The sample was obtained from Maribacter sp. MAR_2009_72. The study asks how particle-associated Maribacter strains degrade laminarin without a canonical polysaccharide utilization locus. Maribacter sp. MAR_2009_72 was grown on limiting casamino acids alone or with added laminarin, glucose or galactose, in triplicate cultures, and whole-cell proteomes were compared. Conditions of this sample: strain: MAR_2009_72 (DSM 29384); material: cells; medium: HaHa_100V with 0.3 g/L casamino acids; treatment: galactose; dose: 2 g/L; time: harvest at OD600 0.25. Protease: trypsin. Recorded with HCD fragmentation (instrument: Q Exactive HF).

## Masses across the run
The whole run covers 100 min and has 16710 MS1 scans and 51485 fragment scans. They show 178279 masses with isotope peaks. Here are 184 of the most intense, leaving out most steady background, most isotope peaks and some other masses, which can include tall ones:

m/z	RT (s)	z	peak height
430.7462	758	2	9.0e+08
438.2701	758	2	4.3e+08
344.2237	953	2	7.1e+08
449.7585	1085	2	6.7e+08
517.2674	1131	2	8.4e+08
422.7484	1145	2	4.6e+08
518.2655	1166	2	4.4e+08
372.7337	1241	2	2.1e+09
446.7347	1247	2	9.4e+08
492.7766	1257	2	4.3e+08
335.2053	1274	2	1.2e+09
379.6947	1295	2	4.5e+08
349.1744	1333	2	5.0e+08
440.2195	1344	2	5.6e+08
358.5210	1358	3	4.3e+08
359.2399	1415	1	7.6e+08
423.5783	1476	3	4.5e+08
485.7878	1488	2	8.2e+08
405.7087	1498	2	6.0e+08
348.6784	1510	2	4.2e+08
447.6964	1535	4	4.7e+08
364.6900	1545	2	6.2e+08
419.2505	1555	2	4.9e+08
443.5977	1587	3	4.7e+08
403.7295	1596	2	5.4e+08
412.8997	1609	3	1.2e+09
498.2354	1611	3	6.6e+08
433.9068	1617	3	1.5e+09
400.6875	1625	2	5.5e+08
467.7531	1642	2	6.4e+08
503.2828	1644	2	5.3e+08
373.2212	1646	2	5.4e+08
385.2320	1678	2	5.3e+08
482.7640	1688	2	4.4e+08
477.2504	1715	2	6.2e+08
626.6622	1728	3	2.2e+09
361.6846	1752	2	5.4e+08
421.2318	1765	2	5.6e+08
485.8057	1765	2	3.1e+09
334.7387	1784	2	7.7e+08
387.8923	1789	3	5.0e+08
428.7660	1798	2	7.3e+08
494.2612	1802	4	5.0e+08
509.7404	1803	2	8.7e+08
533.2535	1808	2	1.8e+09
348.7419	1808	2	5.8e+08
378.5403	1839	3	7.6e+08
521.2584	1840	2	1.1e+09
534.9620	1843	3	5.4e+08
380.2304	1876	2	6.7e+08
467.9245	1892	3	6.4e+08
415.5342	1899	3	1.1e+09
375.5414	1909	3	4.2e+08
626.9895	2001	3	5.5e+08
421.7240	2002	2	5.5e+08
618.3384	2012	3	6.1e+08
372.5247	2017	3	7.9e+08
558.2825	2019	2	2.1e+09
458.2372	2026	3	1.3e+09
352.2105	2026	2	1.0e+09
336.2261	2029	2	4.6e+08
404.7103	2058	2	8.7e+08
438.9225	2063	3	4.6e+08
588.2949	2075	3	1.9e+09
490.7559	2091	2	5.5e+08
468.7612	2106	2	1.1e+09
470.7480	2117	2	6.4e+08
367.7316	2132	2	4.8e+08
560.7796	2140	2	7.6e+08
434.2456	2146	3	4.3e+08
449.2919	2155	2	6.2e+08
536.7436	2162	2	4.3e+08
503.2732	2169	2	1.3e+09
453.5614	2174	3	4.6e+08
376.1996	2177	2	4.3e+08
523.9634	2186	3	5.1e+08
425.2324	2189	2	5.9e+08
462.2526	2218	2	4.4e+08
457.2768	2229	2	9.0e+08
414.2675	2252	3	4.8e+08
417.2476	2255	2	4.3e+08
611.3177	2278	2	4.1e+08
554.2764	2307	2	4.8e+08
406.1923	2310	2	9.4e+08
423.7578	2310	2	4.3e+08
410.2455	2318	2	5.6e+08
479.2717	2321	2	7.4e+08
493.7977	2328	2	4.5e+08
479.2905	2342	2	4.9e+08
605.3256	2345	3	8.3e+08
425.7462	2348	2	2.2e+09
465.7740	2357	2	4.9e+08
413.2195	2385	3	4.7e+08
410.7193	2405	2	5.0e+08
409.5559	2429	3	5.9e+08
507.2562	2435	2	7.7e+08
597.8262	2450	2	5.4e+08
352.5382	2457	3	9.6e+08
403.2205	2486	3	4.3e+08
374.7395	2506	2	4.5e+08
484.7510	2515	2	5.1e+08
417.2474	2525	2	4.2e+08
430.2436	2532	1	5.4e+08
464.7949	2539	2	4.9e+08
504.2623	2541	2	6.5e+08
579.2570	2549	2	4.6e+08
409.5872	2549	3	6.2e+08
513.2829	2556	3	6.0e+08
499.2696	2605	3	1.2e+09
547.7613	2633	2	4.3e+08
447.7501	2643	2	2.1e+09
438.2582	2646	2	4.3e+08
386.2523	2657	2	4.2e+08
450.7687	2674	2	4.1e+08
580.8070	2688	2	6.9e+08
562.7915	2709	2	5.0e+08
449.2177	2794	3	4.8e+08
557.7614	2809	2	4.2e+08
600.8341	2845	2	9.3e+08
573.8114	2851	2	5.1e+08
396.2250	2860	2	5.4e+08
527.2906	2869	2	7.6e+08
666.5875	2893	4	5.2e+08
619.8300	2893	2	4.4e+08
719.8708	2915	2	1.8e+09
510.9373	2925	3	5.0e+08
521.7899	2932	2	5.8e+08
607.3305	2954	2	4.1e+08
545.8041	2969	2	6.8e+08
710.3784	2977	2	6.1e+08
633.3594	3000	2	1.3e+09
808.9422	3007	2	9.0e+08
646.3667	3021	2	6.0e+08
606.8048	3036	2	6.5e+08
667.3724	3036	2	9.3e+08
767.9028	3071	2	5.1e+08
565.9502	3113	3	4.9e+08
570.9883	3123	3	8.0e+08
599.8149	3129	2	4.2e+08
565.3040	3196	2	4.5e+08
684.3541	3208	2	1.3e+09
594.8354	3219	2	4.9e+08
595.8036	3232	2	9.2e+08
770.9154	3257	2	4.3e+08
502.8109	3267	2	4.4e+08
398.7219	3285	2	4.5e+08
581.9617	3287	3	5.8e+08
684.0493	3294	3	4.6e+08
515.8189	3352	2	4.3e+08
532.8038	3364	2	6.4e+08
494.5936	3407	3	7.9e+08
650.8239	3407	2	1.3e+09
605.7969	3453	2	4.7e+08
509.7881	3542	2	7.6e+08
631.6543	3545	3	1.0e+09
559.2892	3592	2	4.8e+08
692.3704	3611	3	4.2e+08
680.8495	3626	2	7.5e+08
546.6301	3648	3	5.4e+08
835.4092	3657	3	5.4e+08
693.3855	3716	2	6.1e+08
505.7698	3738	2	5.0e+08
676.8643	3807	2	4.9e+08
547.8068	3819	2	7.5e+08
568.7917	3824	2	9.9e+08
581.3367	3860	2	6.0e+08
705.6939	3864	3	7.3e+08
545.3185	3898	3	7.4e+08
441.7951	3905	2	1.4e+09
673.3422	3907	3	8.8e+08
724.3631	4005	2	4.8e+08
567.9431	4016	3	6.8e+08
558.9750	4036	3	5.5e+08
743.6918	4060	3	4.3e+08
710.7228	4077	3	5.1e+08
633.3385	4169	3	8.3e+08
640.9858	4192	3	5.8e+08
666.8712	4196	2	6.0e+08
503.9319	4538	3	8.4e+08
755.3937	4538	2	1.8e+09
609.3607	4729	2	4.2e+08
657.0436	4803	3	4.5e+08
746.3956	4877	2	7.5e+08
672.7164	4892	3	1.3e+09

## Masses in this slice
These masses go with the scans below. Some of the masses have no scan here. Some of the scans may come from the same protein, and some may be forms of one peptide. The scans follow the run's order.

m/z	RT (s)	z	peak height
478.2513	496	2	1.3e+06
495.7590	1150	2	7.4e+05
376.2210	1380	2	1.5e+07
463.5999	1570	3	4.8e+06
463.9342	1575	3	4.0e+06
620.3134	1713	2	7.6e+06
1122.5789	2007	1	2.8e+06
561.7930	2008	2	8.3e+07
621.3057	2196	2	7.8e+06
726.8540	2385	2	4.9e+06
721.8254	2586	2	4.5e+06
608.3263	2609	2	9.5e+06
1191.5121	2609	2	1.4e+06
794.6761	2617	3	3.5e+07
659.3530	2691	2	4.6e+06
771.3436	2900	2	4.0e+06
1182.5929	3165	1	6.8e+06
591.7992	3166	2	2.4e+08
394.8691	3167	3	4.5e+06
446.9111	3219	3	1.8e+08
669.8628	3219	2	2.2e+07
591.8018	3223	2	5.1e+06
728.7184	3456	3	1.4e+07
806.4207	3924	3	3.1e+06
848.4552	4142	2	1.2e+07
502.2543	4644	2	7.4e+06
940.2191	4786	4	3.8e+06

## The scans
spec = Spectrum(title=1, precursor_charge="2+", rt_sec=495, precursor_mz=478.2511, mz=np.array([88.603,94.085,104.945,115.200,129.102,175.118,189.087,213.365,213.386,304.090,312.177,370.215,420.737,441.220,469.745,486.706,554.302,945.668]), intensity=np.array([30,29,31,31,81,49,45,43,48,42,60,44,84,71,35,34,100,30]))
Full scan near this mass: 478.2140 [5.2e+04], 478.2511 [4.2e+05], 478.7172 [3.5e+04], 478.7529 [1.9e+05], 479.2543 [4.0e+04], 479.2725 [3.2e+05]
Call: DTGKIEHR - 0.98
Fragment annotation: 554.302 y4; 420.737 y7^2; 441.220 y3; 312.177 y2; 175.118 y1; 189.087 a2; 370.215 y6^2; 469.745 prec-NH3^2

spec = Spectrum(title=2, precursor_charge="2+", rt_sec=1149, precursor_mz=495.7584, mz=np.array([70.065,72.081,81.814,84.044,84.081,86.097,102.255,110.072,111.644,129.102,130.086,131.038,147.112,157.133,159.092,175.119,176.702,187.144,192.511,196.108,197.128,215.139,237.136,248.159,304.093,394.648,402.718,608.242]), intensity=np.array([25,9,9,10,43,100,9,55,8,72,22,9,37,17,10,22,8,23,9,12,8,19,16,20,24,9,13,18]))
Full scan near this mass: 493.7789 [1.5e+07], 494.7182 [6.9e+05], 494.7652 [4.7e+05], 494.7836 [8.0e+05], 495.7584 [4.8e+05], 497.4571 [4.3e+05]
Call: unidentified

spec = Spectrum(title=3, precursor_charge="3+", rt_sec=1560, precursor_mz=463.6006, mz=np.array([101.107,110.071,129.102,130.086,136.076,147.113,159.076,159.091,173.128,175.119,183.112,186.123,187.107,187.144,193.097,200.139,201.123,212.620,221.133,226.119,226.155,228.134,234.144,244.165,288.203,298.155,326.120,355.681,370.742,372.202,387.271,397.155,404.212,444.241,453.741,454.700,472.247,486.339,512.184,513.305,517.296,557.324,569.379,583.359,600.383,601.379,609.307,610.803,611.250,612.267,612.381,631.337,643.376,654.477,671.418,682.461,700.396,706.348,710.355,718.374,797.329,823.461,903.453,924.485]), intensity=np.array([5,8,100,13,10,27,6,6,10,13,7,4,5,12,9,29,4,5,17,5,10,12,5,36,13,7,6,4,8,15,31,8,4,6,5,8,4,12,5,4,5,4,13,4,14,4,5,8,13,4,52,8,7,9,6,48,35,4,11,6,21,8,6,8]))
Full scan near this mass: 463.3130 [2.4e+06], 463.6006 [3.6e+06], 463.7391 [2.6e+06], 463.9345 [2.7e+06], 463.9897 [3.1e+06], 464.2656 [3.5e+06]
Call: KSSTLGGSANVVIR - 0.99
Fragment annotation: 387.271 y3; 600.383 y5; 288.203 y2; 175.119 y1; 486.339 y4; 631.337 b7; 903.453 b10; 671.418 y6; 718.374 b8; 101.107 a1; 517.296 b5; 404.212 b4; 583.359 y5-NH3

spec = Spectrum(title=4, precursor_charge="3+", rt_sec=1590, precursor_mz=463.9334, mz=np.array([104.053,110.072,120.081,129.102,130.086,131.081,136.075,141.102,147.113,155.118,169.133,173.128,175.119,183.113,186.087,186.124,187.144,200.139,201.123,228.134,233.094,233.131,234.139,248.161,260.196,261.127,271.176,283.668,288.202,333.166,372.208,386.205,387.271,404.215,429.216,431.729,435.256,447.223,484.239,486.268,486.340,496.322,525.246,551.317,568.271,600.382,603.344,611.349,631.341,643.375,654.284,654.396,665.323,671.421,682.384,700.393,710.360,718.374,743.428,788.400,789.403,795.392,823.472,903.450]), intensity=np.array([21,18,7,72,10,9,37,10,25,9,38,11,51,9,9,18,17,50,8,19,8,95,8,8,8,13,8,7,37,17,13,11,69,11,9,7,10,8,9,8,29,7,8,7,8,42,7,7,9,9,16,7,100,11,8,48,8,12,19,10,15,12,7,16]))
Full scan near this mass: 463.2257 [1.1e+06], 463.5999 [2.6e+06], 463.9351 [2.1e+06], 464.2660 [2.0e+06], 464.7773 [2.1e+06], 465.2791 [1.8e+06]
Call: KSSTLGGSANVVIR selected as M+1 - 0.99
Fragment annotation: 387.271 y3; 175.119 y1; 600.382 y5; 288.202 y2; 486.340 y4; 228.134 LGG internal; 903.450 b10; 789.403 b9; 718.374 b8; 386.205 b4-H2O; 671.421 y6; 404.215 b4; 631.341 b7; 271.176 y2-NH3; 603.344 a7; 654.396 y6-NH3

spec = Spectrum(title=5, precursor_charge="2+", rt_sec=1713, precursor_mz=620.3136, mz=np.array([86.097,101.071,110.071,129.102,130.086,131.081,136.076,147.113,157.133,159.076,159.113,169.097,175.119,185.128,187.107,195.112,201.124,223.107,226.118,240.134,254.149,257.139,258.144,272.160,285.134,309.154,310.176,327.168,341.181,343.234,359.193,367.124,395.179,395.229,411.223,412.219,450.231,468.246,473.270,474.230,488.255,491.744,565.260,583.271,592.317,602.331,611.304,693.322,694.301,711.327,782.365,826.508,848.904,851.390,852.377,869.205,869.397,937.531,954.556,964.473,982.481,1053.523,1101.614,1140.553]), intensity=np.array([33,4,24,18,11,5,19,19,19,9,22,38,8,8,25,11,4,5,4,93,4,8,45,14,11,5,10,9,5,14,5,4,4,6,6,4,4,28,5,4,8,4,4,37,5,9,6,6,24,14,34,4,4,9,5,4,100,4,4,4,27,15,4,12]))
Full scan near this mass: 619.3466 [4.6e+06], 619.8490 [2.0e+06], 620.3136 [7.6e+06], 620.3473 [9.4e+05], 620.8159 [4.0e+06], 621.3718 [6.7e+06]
Call: VSALSAQN(deam)GTYK - 0.99
Fragment annotation: 869.397 y8; 240.134 b3-H2O; 258.144 b3; 169.097 b2-H2O; 583.271 y5; 782.365 y7; 86.097 Imm-L/I; 468.246 y4; 982.481 y9; 187.107 b2; 694.301 y6-NH3; 159.113 a2; 136.076 Imm-Y; 157.133 AL-CO internal; 147.113 y1; 129.102 y1-H2O; 1053.523 y10; 711.327 y6; 272.160 SAL internal; 1140.553 y11; 130.086 y1-NH3; 310.176 y2; 851.390 y8-H2O; 159.076 SA internal; 185.128 AL internal; 693.322 y6-H2O; 611.304 prec-H2O^2; 411.223 y3; 359.193 SALS internal; 852.377 y8-NH3; 131.081 SA-CO internal; 101.071 Imm-Q; 254.149 SAL-H2O internal; 201.124 LS internal; 450.231 y4-H2O; 491.744 y9^2; 565.260 y5-H2O; 964.473 y9-H2O

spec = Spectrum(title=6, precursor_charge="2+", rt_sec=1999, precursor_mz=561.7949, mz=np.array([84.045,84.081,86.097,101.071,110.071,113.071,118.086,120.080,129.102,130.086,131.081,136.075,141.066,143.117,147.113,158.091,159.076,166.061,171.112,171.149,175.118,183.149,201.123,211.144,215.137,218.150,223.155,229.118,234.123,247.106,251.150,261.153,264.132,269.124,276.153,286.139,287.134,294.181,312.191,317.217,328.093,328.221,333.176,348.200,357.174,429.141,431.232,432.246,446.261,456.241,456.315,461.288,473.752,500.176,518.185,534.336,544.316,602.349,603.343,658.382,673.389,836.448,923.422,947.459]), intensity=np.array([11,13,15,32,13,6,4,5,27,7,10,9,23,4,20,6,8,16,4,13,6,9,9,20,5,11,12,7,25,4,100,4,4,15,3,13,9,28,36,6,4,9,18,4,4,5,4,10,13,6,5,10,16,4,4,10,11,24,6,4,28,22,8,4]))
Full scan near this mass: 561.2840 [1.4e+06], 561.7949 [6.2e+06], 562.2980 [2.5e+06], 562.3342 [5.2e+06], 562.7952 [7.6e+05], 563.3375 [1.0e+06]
Call: GTQYAGIDVAK - 0.99
Fragment annotation: 101.071 Imm-Q; 673.389 y7; 129.102 y1-H2O; 602.349 y6; 141.066 b2-H2O; 836.448 y8; 147.113 y1; 473.752 y9-H2O^2; 86.097 Imm-L/I; 269.124 b3-H2O; 286.139 GID internal; 84.081 Imm-K-NH3; 84.045 Imm-Q-NH3; 218.150 y2; 432.246 y4; 131.081 a2; 136.075 Imm-Y; 287.134 b3; 201.123 y2-NH3; 159.076 b2; 130.086 y1-NH3; 317.217 y3; 357.174 AGID internal

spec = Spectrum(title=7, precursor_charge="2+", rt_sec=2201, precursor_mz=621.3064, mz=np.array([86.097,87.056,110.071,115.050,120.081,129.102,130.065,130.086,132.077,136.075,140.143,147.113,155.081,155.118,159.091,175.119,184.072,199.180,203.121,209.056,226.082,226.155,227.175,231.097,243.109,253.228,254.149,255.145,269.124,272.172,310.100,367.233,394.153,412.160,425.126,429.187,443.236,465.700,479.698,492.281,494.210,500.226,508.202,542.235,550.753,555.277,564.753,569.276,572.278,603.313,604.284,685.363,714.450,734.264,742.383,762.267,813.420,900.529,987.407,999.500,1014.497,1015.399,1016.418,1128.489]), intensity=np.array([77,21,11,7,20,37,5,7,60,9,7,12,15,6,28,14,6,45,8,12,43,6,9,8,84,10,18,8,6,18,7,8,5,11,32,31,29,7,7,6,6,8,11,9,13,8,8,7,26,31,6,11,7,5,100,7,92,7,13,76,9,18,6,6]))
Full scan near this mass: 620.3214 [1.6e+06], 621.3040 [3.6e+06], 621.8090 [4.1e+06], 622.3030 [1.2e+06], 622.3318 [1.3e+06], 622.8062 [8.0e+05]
Call: NQWAGLEGNPR - 0.99
Fragment annotation: 742.383 y7; 813.420 y8; 243.109 b2; 86.097 Imm-L/I; 999.500 y9; 226.082 b2-NH3; 429.187 b3; 443.236 y4; 159.091 Imm-W; 572.278 y5; 87.056 a1; 272.172 y2; 175.119 y1; 685.363 y6; 412.160 b3-NH3; 500.226 b4; 555.277 y10-H2O^2; 255.145 y2-NH3; 269.124 GNP internal

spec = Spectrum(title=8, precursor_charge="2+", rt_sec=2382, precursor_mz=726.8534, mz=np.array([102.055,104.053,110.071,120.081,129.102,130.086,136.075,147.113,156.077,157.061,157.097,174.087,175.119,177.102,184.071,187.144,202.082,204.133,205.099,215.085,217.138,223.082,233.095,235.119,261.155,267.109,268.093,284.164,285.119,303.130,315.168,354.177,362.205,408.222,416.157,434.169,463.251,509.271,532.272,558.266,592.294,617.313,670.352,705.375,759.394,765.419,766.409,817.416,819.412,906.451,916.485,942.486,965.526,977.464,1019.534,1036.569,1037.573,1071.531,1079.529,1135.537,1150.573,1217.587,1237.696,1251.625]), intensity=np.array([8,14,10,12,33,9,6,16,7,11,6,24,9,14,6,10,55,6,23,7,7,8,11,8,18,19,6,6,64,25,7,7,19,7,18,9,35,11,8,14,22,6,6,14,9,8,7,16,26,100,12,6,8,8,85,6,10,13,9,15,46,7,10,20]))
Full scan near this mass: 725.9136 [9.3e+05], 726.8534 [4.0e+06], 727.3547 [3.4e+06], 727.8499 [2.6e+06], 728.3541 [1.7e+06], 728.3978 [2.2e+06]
Call: NSTMLSNLETTNK - 0.99
Fragment annotation: 906.451 y8; 1019.534 y9; 285.119 b3-H2O; 202.082 b2; 1150.573 y10; 463.251 y4; 129.102 y1-H2O; 819.412 y7; 303.130 b3; 174.087 a2; 205.099 TM-CO internal; 592.294 y5; 1251.625 y11; 362.205 y3; 416.157 b4-H2O; 261.155 y2; 147.113 y1; 705.375 y6; 104.053 Imm-M; 233.095 TM internal; 130.086 y1-NH3; 434.169 b4; 102.055 Imm-E; 215.085 TM-H2O internal; 315.168 LSN internal; 184.071 b2-H2O; 617.313 y11-H2O^2

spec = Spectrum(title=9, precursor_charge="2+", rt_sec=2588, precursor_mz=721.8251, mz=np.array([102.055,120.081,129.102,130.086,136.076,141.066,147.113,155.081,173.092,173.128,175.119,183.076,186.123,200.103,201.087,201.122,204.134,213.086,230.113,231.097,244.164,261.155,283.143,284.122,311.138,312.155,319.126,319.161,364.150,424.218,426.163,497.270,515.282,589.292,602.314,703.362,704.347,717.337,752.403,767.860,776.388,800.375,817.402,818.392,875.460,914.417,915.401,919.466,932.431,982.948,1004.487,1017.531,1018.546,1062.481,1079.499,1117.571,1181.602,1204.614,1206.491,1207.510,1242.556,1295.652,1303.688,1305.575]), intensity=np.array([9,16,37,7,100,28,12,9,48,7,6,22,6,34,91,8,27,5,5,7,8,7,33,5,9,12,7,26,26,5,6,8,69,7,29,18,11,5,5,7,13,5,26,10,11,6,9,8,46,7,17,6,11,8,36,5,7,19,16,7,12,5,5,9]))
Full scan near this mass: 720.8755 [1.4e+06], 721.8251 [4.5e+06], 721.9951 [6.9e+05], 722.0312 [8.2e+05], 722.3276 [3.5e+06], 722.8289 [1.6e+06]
Call: GEYFENTSPVDGK - 0.99
Fragment annotation: 136.076 Imm-Y; 515.282 y5; 129.102 y1-H2O; 602.314 y6; 204.134 y2; 817.402 y8; 319.161 y3; 703.362 y7; 120.081 Imm-F; 147.113 y1; 312.155 PVD internal; 102.055 Imm-E; 497.270 y5-H2O; 130.086 y1-NH3; 186.123 y2-H2O; 800.375 y8-NH3
Another precursor seems to contribute: EATETQSLVSLEVNSNEGKK/3 at m/z 721.70, with 201.087 b2; 776.388 y7; 875.460 y8; 1204.614 y11; 1303.688 y12

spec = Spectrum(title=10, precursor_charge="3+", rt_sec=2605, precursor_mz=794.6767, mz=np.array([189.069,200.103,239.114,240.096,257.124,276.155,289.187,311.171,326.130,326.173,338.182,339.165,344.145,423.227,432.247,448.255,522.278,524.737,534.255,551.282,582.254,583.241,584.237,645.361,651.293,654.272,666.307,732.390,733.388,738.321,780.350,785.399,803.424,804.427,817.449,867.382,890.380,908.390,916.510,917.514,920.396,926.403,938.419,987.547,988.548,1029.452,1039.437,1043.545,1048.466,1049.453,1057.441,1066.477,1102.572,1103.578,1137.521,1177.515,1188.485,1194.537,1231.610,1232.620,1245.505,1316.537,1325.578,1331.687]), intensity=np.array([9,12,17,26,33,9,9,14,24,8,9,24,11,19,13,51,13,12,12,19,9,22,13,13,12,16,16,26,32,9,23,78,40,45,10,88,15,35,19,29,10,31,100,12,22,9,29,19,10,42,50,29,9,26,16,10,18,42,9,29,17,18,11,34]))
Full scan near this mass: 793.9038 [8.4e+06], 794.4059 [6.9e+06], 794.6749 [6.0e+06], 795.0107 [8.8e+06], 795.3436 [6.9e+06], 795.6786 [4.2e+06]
Call: MGHPLDPSTMM(ox)GAQASSDQFEK selected as M+1 - 0.65; alternatively MGHPLDPSTM(ox)MGAQASSDQFEK selected as M+1 - 0.10
These differ only in where the modification sits.
Fragment annotation (top candidate): 1049.453 b10-H2O; 326.130 b3; 423.227 y3; 551.282 y4; 666.307 y5; 651.293 b6; 534.255 y4-NH3; 189.069 b2; 276.155 y2

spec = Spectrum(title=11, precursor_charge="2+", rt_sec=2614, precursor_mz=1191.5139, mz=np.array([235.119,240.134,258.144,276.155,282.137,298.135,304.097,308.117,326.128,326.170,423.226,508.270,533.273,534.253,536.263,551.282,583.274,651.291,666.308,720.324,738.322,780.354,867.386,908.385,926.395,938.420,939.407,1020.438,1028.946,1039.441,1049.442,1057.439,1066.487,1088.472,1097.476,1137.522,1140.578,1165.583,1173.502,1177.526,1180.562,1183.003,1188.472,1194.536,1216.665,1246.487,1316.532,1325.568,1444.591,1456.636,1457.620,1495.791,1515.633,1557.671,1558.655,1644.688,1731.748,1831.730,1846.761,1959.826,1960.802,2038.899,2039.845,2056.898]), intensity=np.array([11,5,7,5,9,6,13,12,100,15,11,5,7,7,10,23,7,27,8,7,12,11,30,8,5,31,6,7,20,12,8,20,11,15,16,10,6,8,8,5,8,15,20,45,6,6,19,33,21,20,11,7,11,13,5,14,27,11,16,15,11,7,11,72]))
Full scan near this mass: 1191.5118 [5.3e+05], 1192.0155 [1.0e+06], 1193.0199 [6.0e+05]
Call: MGHPLDPSTMM(ox)GAQ(deam)ASSDQFEK - 0.55; alternatively MGHPLDPSTM(ox)MGAQ(deam)ASSDQFEK - 0.25; alternatively MGHPLDSPTM(ox)MGAQ(deam)ASSDQFEK - 0.05
Fragment annotation (top candidate): 326.128 b3; 2056.898 y19; 651.291 b6; 1731.748 y16; 551.282 y4; 1028.946 y19^2; 1846.761 y17; 1097.476 y20^2; 326.170 PLD internal; 1088.472 y20-H2O^2; 1183.003 prec-NH3^2; 308.117 b3-H2O; 423.226 y3; 2039.845 y19-NH3; 1831.730 b18; 235.119 HP internal; 536.263 b5; 1049.442 b10-H2O; 666.308 y5; 1020.438 y19-NH3^2; 533.273 y4-H2O; 258.144 y2-H2O; 534.253 y4-NH3; 2038.899 y19-H2O; 298.135 a3; 508.270 a5; 276.155 y2

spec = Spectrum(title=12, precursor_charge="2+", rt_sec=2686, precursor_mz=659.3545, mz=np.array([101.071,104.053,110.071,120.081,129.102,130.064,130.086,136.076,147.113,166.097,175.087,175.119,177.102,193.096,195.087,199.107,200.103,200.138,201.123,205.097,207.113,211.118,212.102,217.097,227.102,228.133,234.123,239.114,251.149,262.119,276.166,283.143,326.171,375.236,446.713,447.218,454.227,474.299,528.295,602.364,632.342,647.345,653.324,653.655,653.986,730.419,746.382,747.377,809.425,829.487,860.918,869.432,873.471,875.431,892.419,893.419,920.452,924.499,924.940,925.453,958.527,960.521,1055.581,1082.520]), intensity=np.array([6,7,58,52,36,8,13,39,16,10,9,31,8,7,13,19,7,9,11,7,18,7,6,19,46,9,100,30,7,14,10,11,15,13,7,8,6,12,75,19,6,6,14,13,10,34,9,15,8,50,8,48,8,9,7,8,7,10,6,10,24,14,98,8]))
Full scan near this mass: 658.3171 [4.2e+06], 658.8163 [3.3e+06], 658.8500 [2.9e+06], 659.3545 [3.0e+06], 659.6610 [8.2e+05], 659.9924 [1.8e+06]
Call: NFPEVQQVVTR selected as M+1 - 0.99
Fragment annotation: 234.123 a2; 1055.581 y9; 528.295 y9^2; 120.081 Imm-F; 829.487 y7; 227.102 PE internal; 730.419 y6; 175.119 y1; 958.527 y8; 602.364 y5; 199.107 PE-CO internal; 326.171 PEV internal; 262.119 b2; 375.236 y3; 474.299 y4; 201.123 VT internal; 276.166 y2; 200.138 VQ-CO internal; 228.133 VQ internal; 101.071 Imm-Q; 454.227 PEVQ internal

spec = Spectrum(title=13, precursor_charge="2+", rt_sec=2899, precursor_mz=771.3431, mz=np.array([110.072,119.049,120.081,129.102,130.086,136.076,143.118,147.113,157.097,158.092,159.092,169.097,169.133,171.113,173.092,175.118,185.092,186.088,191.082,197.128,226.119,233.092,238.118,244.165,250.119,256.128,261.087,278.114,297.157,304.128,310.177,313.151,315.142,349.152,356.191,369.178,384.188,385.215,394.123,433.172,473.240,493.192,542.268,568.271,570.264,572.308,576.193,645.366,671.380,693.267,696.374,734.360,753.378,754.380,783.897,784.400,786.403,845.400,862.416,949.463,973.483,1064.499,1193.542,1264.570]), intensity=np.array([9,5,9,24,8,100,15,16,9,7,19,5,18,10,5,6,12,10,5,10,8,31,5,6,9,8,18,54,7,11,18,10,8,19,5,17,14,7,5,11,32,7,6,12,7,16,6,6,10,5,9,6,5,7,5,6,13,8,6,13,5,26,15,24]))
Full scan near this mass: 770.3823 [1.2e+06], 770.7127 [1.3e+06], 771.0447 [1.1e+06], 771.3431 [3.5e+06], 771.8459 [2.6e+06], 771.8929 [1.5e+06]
Call: YNAEDYDVVYYK - 0.99
Fragment annotation: 136.076 Imm-Y; 278.114 b2; 473.240 y3; 1064.499 y8; 1264.570 y10; 129.102 y1-H2O; 349.152 b3; 261.087 b2-NH3; 310.177 y2; 572.308 y4; 147.113 y1; 1193.542 y9; 949.463 y7; 786.403 y6; 671.380 y5; 186.088 NA internal; 250.119 a2; 130.086 y1-NH3; 158.092 NA-CO internal; 493.192 DYDV internal; 576.193 b5-NH3; 394.123 DYD internal

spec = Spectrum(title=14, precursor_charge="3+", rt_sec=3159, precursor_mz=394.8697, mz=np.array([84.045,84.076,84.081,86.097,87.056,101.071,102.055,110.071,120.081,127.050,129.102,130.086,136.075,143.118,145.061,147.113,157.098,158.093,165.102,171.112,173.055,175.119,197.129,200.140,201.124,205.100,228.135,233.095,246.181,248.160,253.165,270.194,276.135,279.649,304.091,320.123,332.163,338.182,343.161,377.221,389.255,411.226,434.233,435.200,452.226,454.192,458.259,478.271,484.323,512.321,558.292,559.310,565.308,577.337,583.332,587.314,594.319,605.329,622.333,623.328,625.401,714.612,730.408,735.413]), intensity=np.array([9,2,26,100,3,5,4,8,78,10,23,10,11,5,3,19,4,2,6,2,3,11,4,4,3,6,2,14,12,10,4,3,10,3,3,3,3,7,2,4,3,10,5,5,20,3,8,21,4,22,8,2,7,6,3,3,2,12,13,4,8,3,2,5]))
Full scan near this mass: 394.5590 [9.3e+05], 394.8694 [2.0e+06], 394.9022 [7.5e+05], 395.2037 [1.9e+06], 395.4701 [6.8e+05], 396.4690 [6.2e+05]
Call: GDFQLGLNYR - 0.99
Fragment annotation: 86.097 Imm-L/I; 120.081 Imm-F; 452.226 y3; 622.333 y5; 136.075 Imm-Y; 175.119 y1; 276.135 FQ internal; 84.045 Imm-Q-NH3; 338.182 y2; 565.308 y4; 143.118 LG-CO internal; 101.071 Imm-Q; 735.413 y6; 435.200 y3-NH3; 200.140 LN-CO internal; 145.061 a2; 320.123 b3; 173.055 b2; 87.056 Imm-N; 158.093 y1-NH3; 171.112 LG internal; 228.135 LN internal
Another precursor seems to contribute: KLTDFVTMVK/3 at m/z 394.56, with 147.113 y1; 246.181 y2; 377.221 y3; 458.259 b4; 478.271 y4; 577.337 y5; 605.329 b5

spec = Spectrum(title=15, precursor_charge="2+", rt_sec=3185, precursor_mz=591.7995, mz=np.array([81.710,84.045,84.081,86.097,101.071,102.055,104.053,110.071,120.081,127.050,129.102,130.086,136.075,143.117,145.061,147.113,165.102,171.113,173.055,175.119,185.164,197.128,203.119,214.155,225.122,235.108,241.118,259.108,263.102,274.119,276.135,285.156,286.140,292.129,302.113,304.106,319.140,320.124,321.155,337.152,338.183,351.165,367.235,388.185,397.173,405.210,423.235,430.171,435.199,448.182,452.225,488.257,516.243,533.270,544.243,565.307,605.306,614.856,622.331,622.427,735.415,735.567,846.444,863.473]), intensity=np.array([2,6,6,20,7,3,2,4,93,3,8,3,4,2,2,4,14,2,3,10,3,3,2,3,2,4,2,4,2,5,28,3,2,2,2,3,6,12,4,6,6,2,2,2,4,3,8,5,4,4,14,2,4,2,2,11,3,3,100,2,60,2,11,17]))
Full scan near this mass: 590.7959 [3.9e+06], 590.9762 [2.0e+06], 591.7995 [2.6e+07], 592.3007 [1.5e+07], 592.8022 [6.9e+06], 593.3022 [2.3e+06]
Same neutral mass as scan 14, in a different charge state and at about the same time. The peaks in common include scan 14's b2, b3, y1, y2, y3, y4, y5 and y6.
Call: GDFQLGLNYR - 0.99
Fragment annotation: 622.331 y5; 120.081 Imm-F; 735.415 y6; 276.135 FQ internal; 86.097 Imm-L/I; 863.473 y7; 452.225 y3; 320.124 b3; 846.444 y7-NH3; 565.307 y4; 175.119 y1; 101.071 Imm-Q; 338.183 y2; 84.045 Imm-Q-NH3; 430.171 b4-H2O; 448.182 b4; 235.108 DF-CO internal; 321.155 y2-NH3; 136.075 Imm-Y; 435.199 y3-NH3; 173.055 b2; 605.306 y5-NH3; 285.156 GLN internal; 292.129 a3; 302.113 b3-H2O; 143.117 LG-CO internal; 544.243 b5-NH3; 263.102 DF internal; 171.113 LG internal; 145.061 a2

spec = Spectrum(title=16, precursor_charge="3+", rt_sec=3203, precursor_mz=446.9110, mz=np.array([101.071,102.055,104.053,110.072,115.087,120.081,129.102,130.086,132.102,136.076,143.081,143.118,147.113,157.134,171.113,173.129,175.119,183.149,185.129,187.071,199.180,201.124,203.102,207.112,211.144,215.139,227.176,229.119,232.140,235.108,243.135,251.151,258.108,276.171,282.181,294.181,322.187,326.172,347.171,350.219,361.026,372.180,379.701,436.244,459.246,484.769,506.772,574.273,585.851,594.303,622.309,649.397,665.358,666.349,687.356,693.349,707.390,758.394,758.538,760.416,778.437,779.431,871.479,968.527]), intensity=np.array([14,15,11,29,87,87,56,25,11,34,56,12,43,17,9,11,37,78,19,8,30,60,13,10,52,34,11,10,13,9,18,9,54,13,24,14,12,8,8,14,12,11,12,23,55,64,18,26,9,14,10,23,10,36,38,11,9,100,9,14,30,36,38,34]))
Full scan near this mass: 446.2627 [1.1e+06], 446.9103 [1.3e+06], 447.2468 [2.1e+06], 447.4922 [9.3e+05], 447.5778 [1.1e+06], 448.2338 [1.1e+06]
Call: AADLPLAIDHFR - 0.99
Fragment annotation: 758.394 y6; 115.087 a2; 120.081 Imm-F; 183.149 LP-CO internal; 484.769 y8^2; 201.124 DL-CO internal; 143.081 b2; 459.246 y3; 258.108 b3; 211.144 LP internal; 871.479 y7; 687.356 y5; 175.119 y1; 968.527 y8; 110.072 Imm-H; 574.273 y4; 282.181 PLA internal; 436.244 y7^2; 185.129 LA internal; 157.134 LA-CO internal; 322.187 y2; 379.701 y6^2; 229.119 DL internal; 326.172 DLP internal; 187.071 AD internal

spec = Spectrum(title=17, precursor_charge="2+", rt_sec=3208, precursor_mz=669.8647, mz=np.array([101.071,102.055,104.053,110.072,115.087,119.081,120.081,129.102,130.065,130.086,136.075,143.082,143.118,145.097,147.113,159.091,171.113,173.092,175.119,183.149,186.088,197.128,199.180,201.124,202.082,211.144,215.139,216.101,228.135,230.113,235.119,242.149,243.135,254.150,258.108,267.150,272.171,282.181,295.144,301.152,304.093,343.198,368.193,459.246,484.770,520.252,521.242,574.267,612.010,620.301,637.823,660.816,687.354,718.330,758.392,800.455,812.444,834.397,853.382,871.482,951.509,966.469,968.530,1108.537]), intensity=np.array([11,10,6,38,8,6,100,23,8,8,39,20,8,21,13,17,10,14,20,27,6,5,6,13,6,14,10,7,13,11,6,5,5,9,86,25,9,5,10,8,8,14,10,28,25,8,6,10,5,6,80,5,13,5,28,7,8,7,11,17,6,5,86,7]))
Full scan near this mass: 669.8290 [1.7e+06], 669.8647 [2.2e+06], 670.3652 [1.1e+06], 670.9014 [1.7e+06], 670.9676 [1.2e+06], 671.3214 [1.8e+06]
The same neutral mass as scan 16, in a different charge state and at about the same time. Recurring here: scan 16's y1, y3, y4, y5, y6, y7, y8 and y8^2.
Call: AADLPLAIDHFR - 0.99
Fragment annotation: 120.081 Imm-F; 968.530 y8; 258.108 b3; 110.072 Imm-H; 459.246 y3; 758.392 y6; 183.149 LP-CO internal; 484.770 y8^2; 143.082 b2; 175.119 y1; 871.482 y7; 211.144 LP internal; 687.354 y5; 230.113 a3; 574.267 y4; 115.087 a2; 951.509 y8-NH3; 282.181 PLA internal
Another precursor seems to contribute: TQAALFEAMAER/2 at m/z 669.33, with 301.152 b3; 853.382 y7; 966.469 y8; 1108.537 y10

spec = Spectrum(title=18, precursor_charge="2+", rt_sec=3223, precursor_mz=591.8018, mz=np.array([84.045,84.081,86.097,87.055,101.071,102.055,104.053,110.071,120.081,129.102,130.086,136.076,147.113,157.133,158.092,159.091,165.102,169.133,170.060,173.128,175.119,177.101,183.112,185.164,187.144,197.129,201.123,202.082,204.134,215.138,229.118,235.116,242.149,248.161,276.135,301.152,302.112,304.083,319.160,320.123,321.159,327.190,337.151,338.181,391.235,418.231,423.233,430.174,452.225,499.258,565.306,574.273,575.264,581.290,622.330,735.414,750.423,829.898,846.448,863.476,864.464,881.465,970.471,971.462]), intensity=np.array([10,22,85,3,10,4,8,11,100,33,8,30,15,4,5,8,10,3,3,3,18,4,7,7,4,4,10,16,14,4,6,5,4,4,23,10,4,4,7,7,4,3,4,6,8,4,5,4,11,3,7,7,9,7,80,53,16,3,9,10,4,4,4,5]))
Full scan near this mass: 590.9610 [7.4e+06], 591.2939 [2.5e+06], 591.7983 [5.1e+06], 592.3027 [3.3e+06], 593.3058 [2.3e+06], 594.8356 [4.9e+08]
Same neutral mass as scan 14, in a different charge state. The peaks in common include scan 14's b3, y1, y2, y3, y4, y5 and y6.
Call: GDFQLGLNYR - 0.99
Fragment annotation: 120.081 Imm-F; 86.097 Imm-L/I; 622.330 y5; 735.414 y6; 136.076 Imm-Y; 276.135 FQ internal; 175.119 y1; 452.225 y3; 863.476 y7; 84.045 Imm-Q-NH3; 101.071 Imm-Q; 846.448 y7-NH3; 320.123 b3; 565.306 y4; 338.181 y2; 158.092 y1-NH3; 242.149 QL internal; 321.159 y2-NH3; 302.112 b3-H2O; 430.174 b4-H2O; 87.055 Imm-N

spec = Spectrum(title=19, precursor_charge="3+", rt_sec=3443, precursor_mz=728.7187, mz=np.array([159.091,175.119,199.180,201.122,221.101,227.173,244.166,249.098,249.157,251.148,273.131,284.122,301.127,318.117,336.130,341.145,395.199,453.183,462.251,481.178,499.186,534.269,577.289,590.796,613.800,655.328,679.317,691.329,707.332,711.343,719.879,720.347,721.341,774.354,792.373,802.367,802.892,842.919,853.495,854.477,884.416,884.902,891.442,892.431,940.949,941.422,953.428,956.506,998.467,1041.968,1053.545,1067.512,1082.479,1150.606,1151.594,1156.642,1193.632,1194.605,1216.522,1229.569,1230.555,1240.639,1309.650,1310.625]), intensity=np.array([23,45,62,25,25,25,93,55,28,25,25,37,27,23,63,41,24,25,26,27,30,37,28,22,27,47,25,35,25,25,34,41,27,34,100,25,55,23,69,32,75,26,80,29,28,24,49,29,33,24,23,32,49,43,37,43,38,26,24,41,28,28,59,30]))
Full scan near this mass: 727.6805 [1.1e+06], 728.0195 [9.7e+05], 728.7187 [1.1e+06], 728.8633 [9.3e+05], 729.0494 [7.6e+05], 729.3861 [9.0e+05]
Call: unassigned
Seems to contain ions of: IIGLGHYVPENVVTNDDLSK/3 at m/z 728.38, with 227.173 b2; 691.329 y6; 792.373 y7; 853.495 b8; 891.442 y8; 1193.632 b11

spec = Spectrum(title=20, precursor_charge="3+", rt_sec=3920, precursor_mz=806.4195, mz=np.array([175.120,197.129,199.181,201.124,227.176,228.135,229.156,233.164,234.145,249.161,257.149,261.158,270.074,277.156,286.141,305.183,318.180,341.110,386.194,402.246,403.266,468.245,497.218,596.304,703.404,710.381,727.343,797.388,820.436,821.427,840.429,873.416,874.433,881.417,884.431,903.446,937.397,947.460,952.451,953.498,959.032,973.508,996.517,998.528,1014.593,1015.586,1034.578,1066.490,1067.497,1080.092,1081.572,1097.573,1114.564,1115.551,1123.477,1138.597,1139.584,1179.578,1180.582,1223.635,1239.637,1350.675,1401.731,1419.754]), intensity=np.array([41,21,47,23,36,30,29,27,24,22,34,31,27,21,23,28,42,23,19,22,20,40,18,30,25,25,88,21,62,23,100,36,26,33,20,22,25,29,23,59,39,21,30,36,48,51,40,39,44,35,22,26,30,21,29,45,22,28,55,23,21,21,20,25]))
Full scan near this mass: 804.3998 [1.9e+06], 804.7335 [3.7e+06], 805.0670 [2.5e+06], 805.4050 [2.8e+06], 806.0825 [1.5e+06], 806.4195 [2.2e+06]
Call: IDKIAFTGETTTGQLIMQYASK selected as M+1 - 0.90
Fragment annotation: 840.429 y7; 727.343 y6; 1138.597 y10; 468.245 y4; 596.304 y5; 305.183 y3; 234.145 y2; 201.124 a2; 1081.572 y9; 1239.637 y11

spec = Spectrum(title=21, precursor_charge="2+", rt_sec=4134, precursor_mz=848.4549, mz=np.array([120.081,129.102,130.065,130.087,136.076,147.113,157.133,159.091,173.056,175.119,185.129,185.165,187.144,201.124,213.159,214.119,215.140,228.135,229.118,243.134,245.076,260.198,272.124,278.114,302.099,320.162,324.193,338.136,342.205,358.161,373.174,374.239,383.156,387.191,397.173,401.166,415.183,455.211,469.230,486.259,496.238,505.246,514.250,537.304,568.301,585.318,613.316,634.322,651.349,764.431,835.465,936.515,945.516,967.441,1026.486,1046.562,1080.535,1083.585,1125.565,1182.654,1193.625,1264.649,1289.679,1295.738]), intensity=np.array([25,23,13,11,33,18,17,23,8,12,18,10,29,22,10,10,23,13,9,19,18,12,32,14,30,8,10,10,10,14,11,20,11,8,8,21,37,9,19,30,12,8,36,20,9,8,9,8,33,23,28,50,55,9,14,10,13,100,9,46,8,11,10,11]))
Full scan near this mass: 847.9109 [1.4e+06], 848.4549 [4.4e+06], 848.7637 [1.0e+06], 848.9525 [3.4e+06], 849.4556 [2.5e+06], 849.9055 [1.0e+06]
Call: VGDELVFTAINYNIK - 0.99
Fragment annotation: 1083.585 y9; 936.515 y8; 1182.654 y10; 415.183 GDEL internal; 514.250 b5; 651.349 y5; 136.076 Imm-Y; 272.124 b3; 302.099 GDE internal; 486.259 a5; 835.465 y7; 120.081 Imm-F; 129.102 a2; 764.431 y6; 215.140 EL-CO internal; 401.166 b4; 537.304 y4; 374.239 y3; 243.134 EL internal; 245.076 DE internal; 185.129 AI internal; 147.113 y1; 157.133 AI-CO internal; 358.161 DEL internal; 278.114 NY internal; 228.135 IN internal; 496.238 b5-H2O; 260.198 y2; 383.156 b4-H2O; 1295.738 y11; 130.087 y1-NH3; 373.174 a4; 185.165 LV-CO internal; 213.159 LV internal; 342.205 ELV internal; 324.193 ELV-H2O internal; 613.316 b6; 173.056 GD internal; 320.162 FTA internal; 634.322 y5-NH3

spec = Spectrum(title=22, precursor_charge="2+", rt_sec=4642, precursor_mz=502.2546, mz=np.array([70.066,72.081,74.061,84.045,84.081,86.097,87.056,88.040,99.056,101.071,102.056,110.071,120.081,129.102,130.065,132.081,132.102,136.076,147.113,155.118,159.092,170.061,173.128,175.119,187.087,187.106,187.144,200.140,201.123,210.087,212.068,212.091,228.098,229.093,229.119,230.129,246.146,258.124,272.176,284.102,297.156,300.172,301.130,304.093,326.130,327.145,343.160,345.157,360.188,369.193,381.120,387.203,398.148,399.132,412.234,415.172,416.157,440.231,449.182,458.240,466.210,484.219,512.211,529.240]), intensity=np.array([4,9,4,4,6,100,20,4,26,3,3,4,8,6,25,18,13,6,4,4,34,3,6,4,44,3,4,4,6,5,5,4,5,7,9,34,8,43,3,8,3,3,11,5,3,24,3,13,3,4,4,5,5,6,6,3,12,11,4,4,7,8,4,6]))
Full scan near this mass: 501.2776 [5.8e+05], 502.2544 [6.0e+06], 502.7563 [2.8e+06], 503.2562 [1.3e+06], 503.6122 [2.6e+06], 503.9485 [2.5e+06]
Call: AWSIWNNI - 0.99
Fragment annotation: 86.097 Imm-L/I; 258.124 b2; 159.092 Imm-W; 230.129 a2; 327.145 b3-H2O; 87.056 Imm-N; 345.157 b3; 132.102 y1; 440.231 b4-H2O; 301.130 WN internal; 229.119 y2-NH3; 246.146 y2; 229.093 NN internal; 529.240 y4-NH3; 173.128 SI-CO internal; 201.123 SI internal; 387.203 WSI internal; 458.240 b4; 369.193 WSI-H2O internal; 343.160 y3-NH3; 415.172 WNN internal; 360.188 y3; 272.176 IW-CO internal; 300.172 IW internal

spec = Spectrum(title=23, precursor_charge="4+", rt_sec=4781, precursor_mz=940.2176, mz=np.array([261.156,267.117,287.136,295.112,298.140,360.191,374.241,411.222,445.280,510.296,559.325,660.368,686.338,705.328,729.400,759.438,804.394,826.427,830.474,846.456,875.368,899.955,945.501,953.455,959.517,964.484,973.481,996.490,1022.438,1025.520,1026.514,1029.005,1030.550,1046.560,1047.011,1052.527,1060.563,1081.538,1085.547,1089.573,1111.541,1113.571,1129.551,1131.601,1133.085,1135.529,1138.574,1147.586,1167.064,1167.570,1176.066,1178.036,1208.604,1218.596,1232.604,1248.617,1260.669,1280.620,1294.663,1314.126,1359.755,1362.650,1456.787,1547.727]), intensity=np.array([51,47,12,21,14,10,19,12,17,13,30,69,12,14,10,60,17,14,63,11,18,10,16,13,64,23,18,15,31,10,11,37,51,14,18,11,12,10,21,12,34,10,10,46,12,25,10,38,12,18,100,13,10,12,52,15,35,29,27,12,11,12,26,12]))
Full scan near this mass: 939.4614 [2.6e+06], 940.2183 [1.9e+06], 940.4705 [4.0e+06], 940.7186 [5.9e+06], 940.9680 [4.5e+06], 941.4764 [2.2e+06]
Call: MYPAELVKPMRDDLASAGFEELYTAEAVTNAINK - 0.99
Fragment annotation: 1176.066 b21^2; 660.368 y6; 959.517 y9; 830.474 y8; 759.438 y7; 1232.604 b22^2; 261.156 y2; 1030.550 y10; 267.117 a2; 1131.601 y11; 1111.541 b20^2; 559.325 y5; 1294.663 y12; 964.484 b18-H2O^2; 295.112 b2; 374.241 y3; 1167.570 b21-H2O^2 M+1; 1047.011 b19^2; 973.481 b18^2; 804.394 b7; 445.280 y4; 705.328 b6; 298.140 PAE internal; 510.296 PAELV internal; 287.136 TNA internal; 1314.126 b23^2; 411.222 PAEL internal; 1167.064 b21-H2O^2

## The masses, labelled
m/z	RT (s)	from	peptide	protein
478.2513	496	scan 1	DTGKIEHR	-
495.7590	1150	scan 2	no label	-
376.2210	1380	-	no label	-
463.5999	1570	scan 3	KSSTLGGSANVVIR	-
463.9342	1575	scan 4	KSSTLGGSANVVIR selected as M+1	-
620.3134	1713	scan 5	VSALSAQN(deam)GTYK	-
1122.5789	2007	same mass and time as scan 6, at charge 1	GTQYAGIDVAK	-
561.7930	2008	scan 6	GTQYAGIDVAK	-
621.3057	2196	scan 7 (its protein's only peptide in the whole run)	NQWAGLEGNPR	Type IX secretion system membrane protein, PorP/SprF family (A0A1H4JDJ9) (rests on one peptide)
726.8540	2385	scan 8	NSTMLSNLETTNK	-
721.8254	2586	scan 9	GEYFENTSPVDGK	Aldehyde dehydrogenase (A0A223V1Z8)
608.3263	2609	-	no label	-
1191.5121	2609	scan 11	MGHPLDPSTMM(ox)GAQ(deam)ASSDQFEK (uncertain)	Aldehyde dehydrogenase (A0A223V1Z8), if the peptide is right
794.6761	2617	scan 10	MGHPLDPSTMM(ox)GAQASSDQFEK selected as M+1 (uncertain)	Aldehyde dehydrogenase (A0A223V1Z8), if the peptide is right
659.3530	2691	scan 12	NFPEVQQVVTR selected as M+1	-
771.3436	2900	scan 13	YNAEDYDVVYYK	-
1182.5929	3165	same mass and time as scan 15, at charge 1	GDFQLGLNYR	-
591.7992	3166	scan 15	GDFQLGLNYR	-
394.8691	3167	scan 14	GDFQLGLNYR	-
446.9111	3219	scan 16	AADLPLAIDHFR	Aldehyde dehydrogenase (A0A223V1Z8)
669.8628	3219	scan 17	AADLPLAIDHFR	Aldehyde dehydrogenase (A0A223V1Z8)
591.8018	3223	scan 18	GDFQLGLNYR	-
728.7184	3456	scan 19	no label	-
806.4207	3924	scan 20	IDKIAFTGETTTGQLIMQYASK selected as M+1	Aldehyde dehydrogenase (A0A1H4P0S4)
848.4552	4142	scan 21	VGDELVFTAINYNIK	-
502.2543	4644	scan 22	AWSIWNNI	-
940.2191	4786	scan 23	MYPAELVKPMRDDLASAGFEELYTAEAVTNAINK	-

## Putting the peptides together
- Scans 9, 16 and 17: 2 peptides of Aldehyde dehydrogenase (CJ263_02850, A0A223V1Z8, Maribacter cobaltidurans). These scans cover residues 35-47 and 117-128 of its 507 residues. Scans 10 and 11 may belong here too.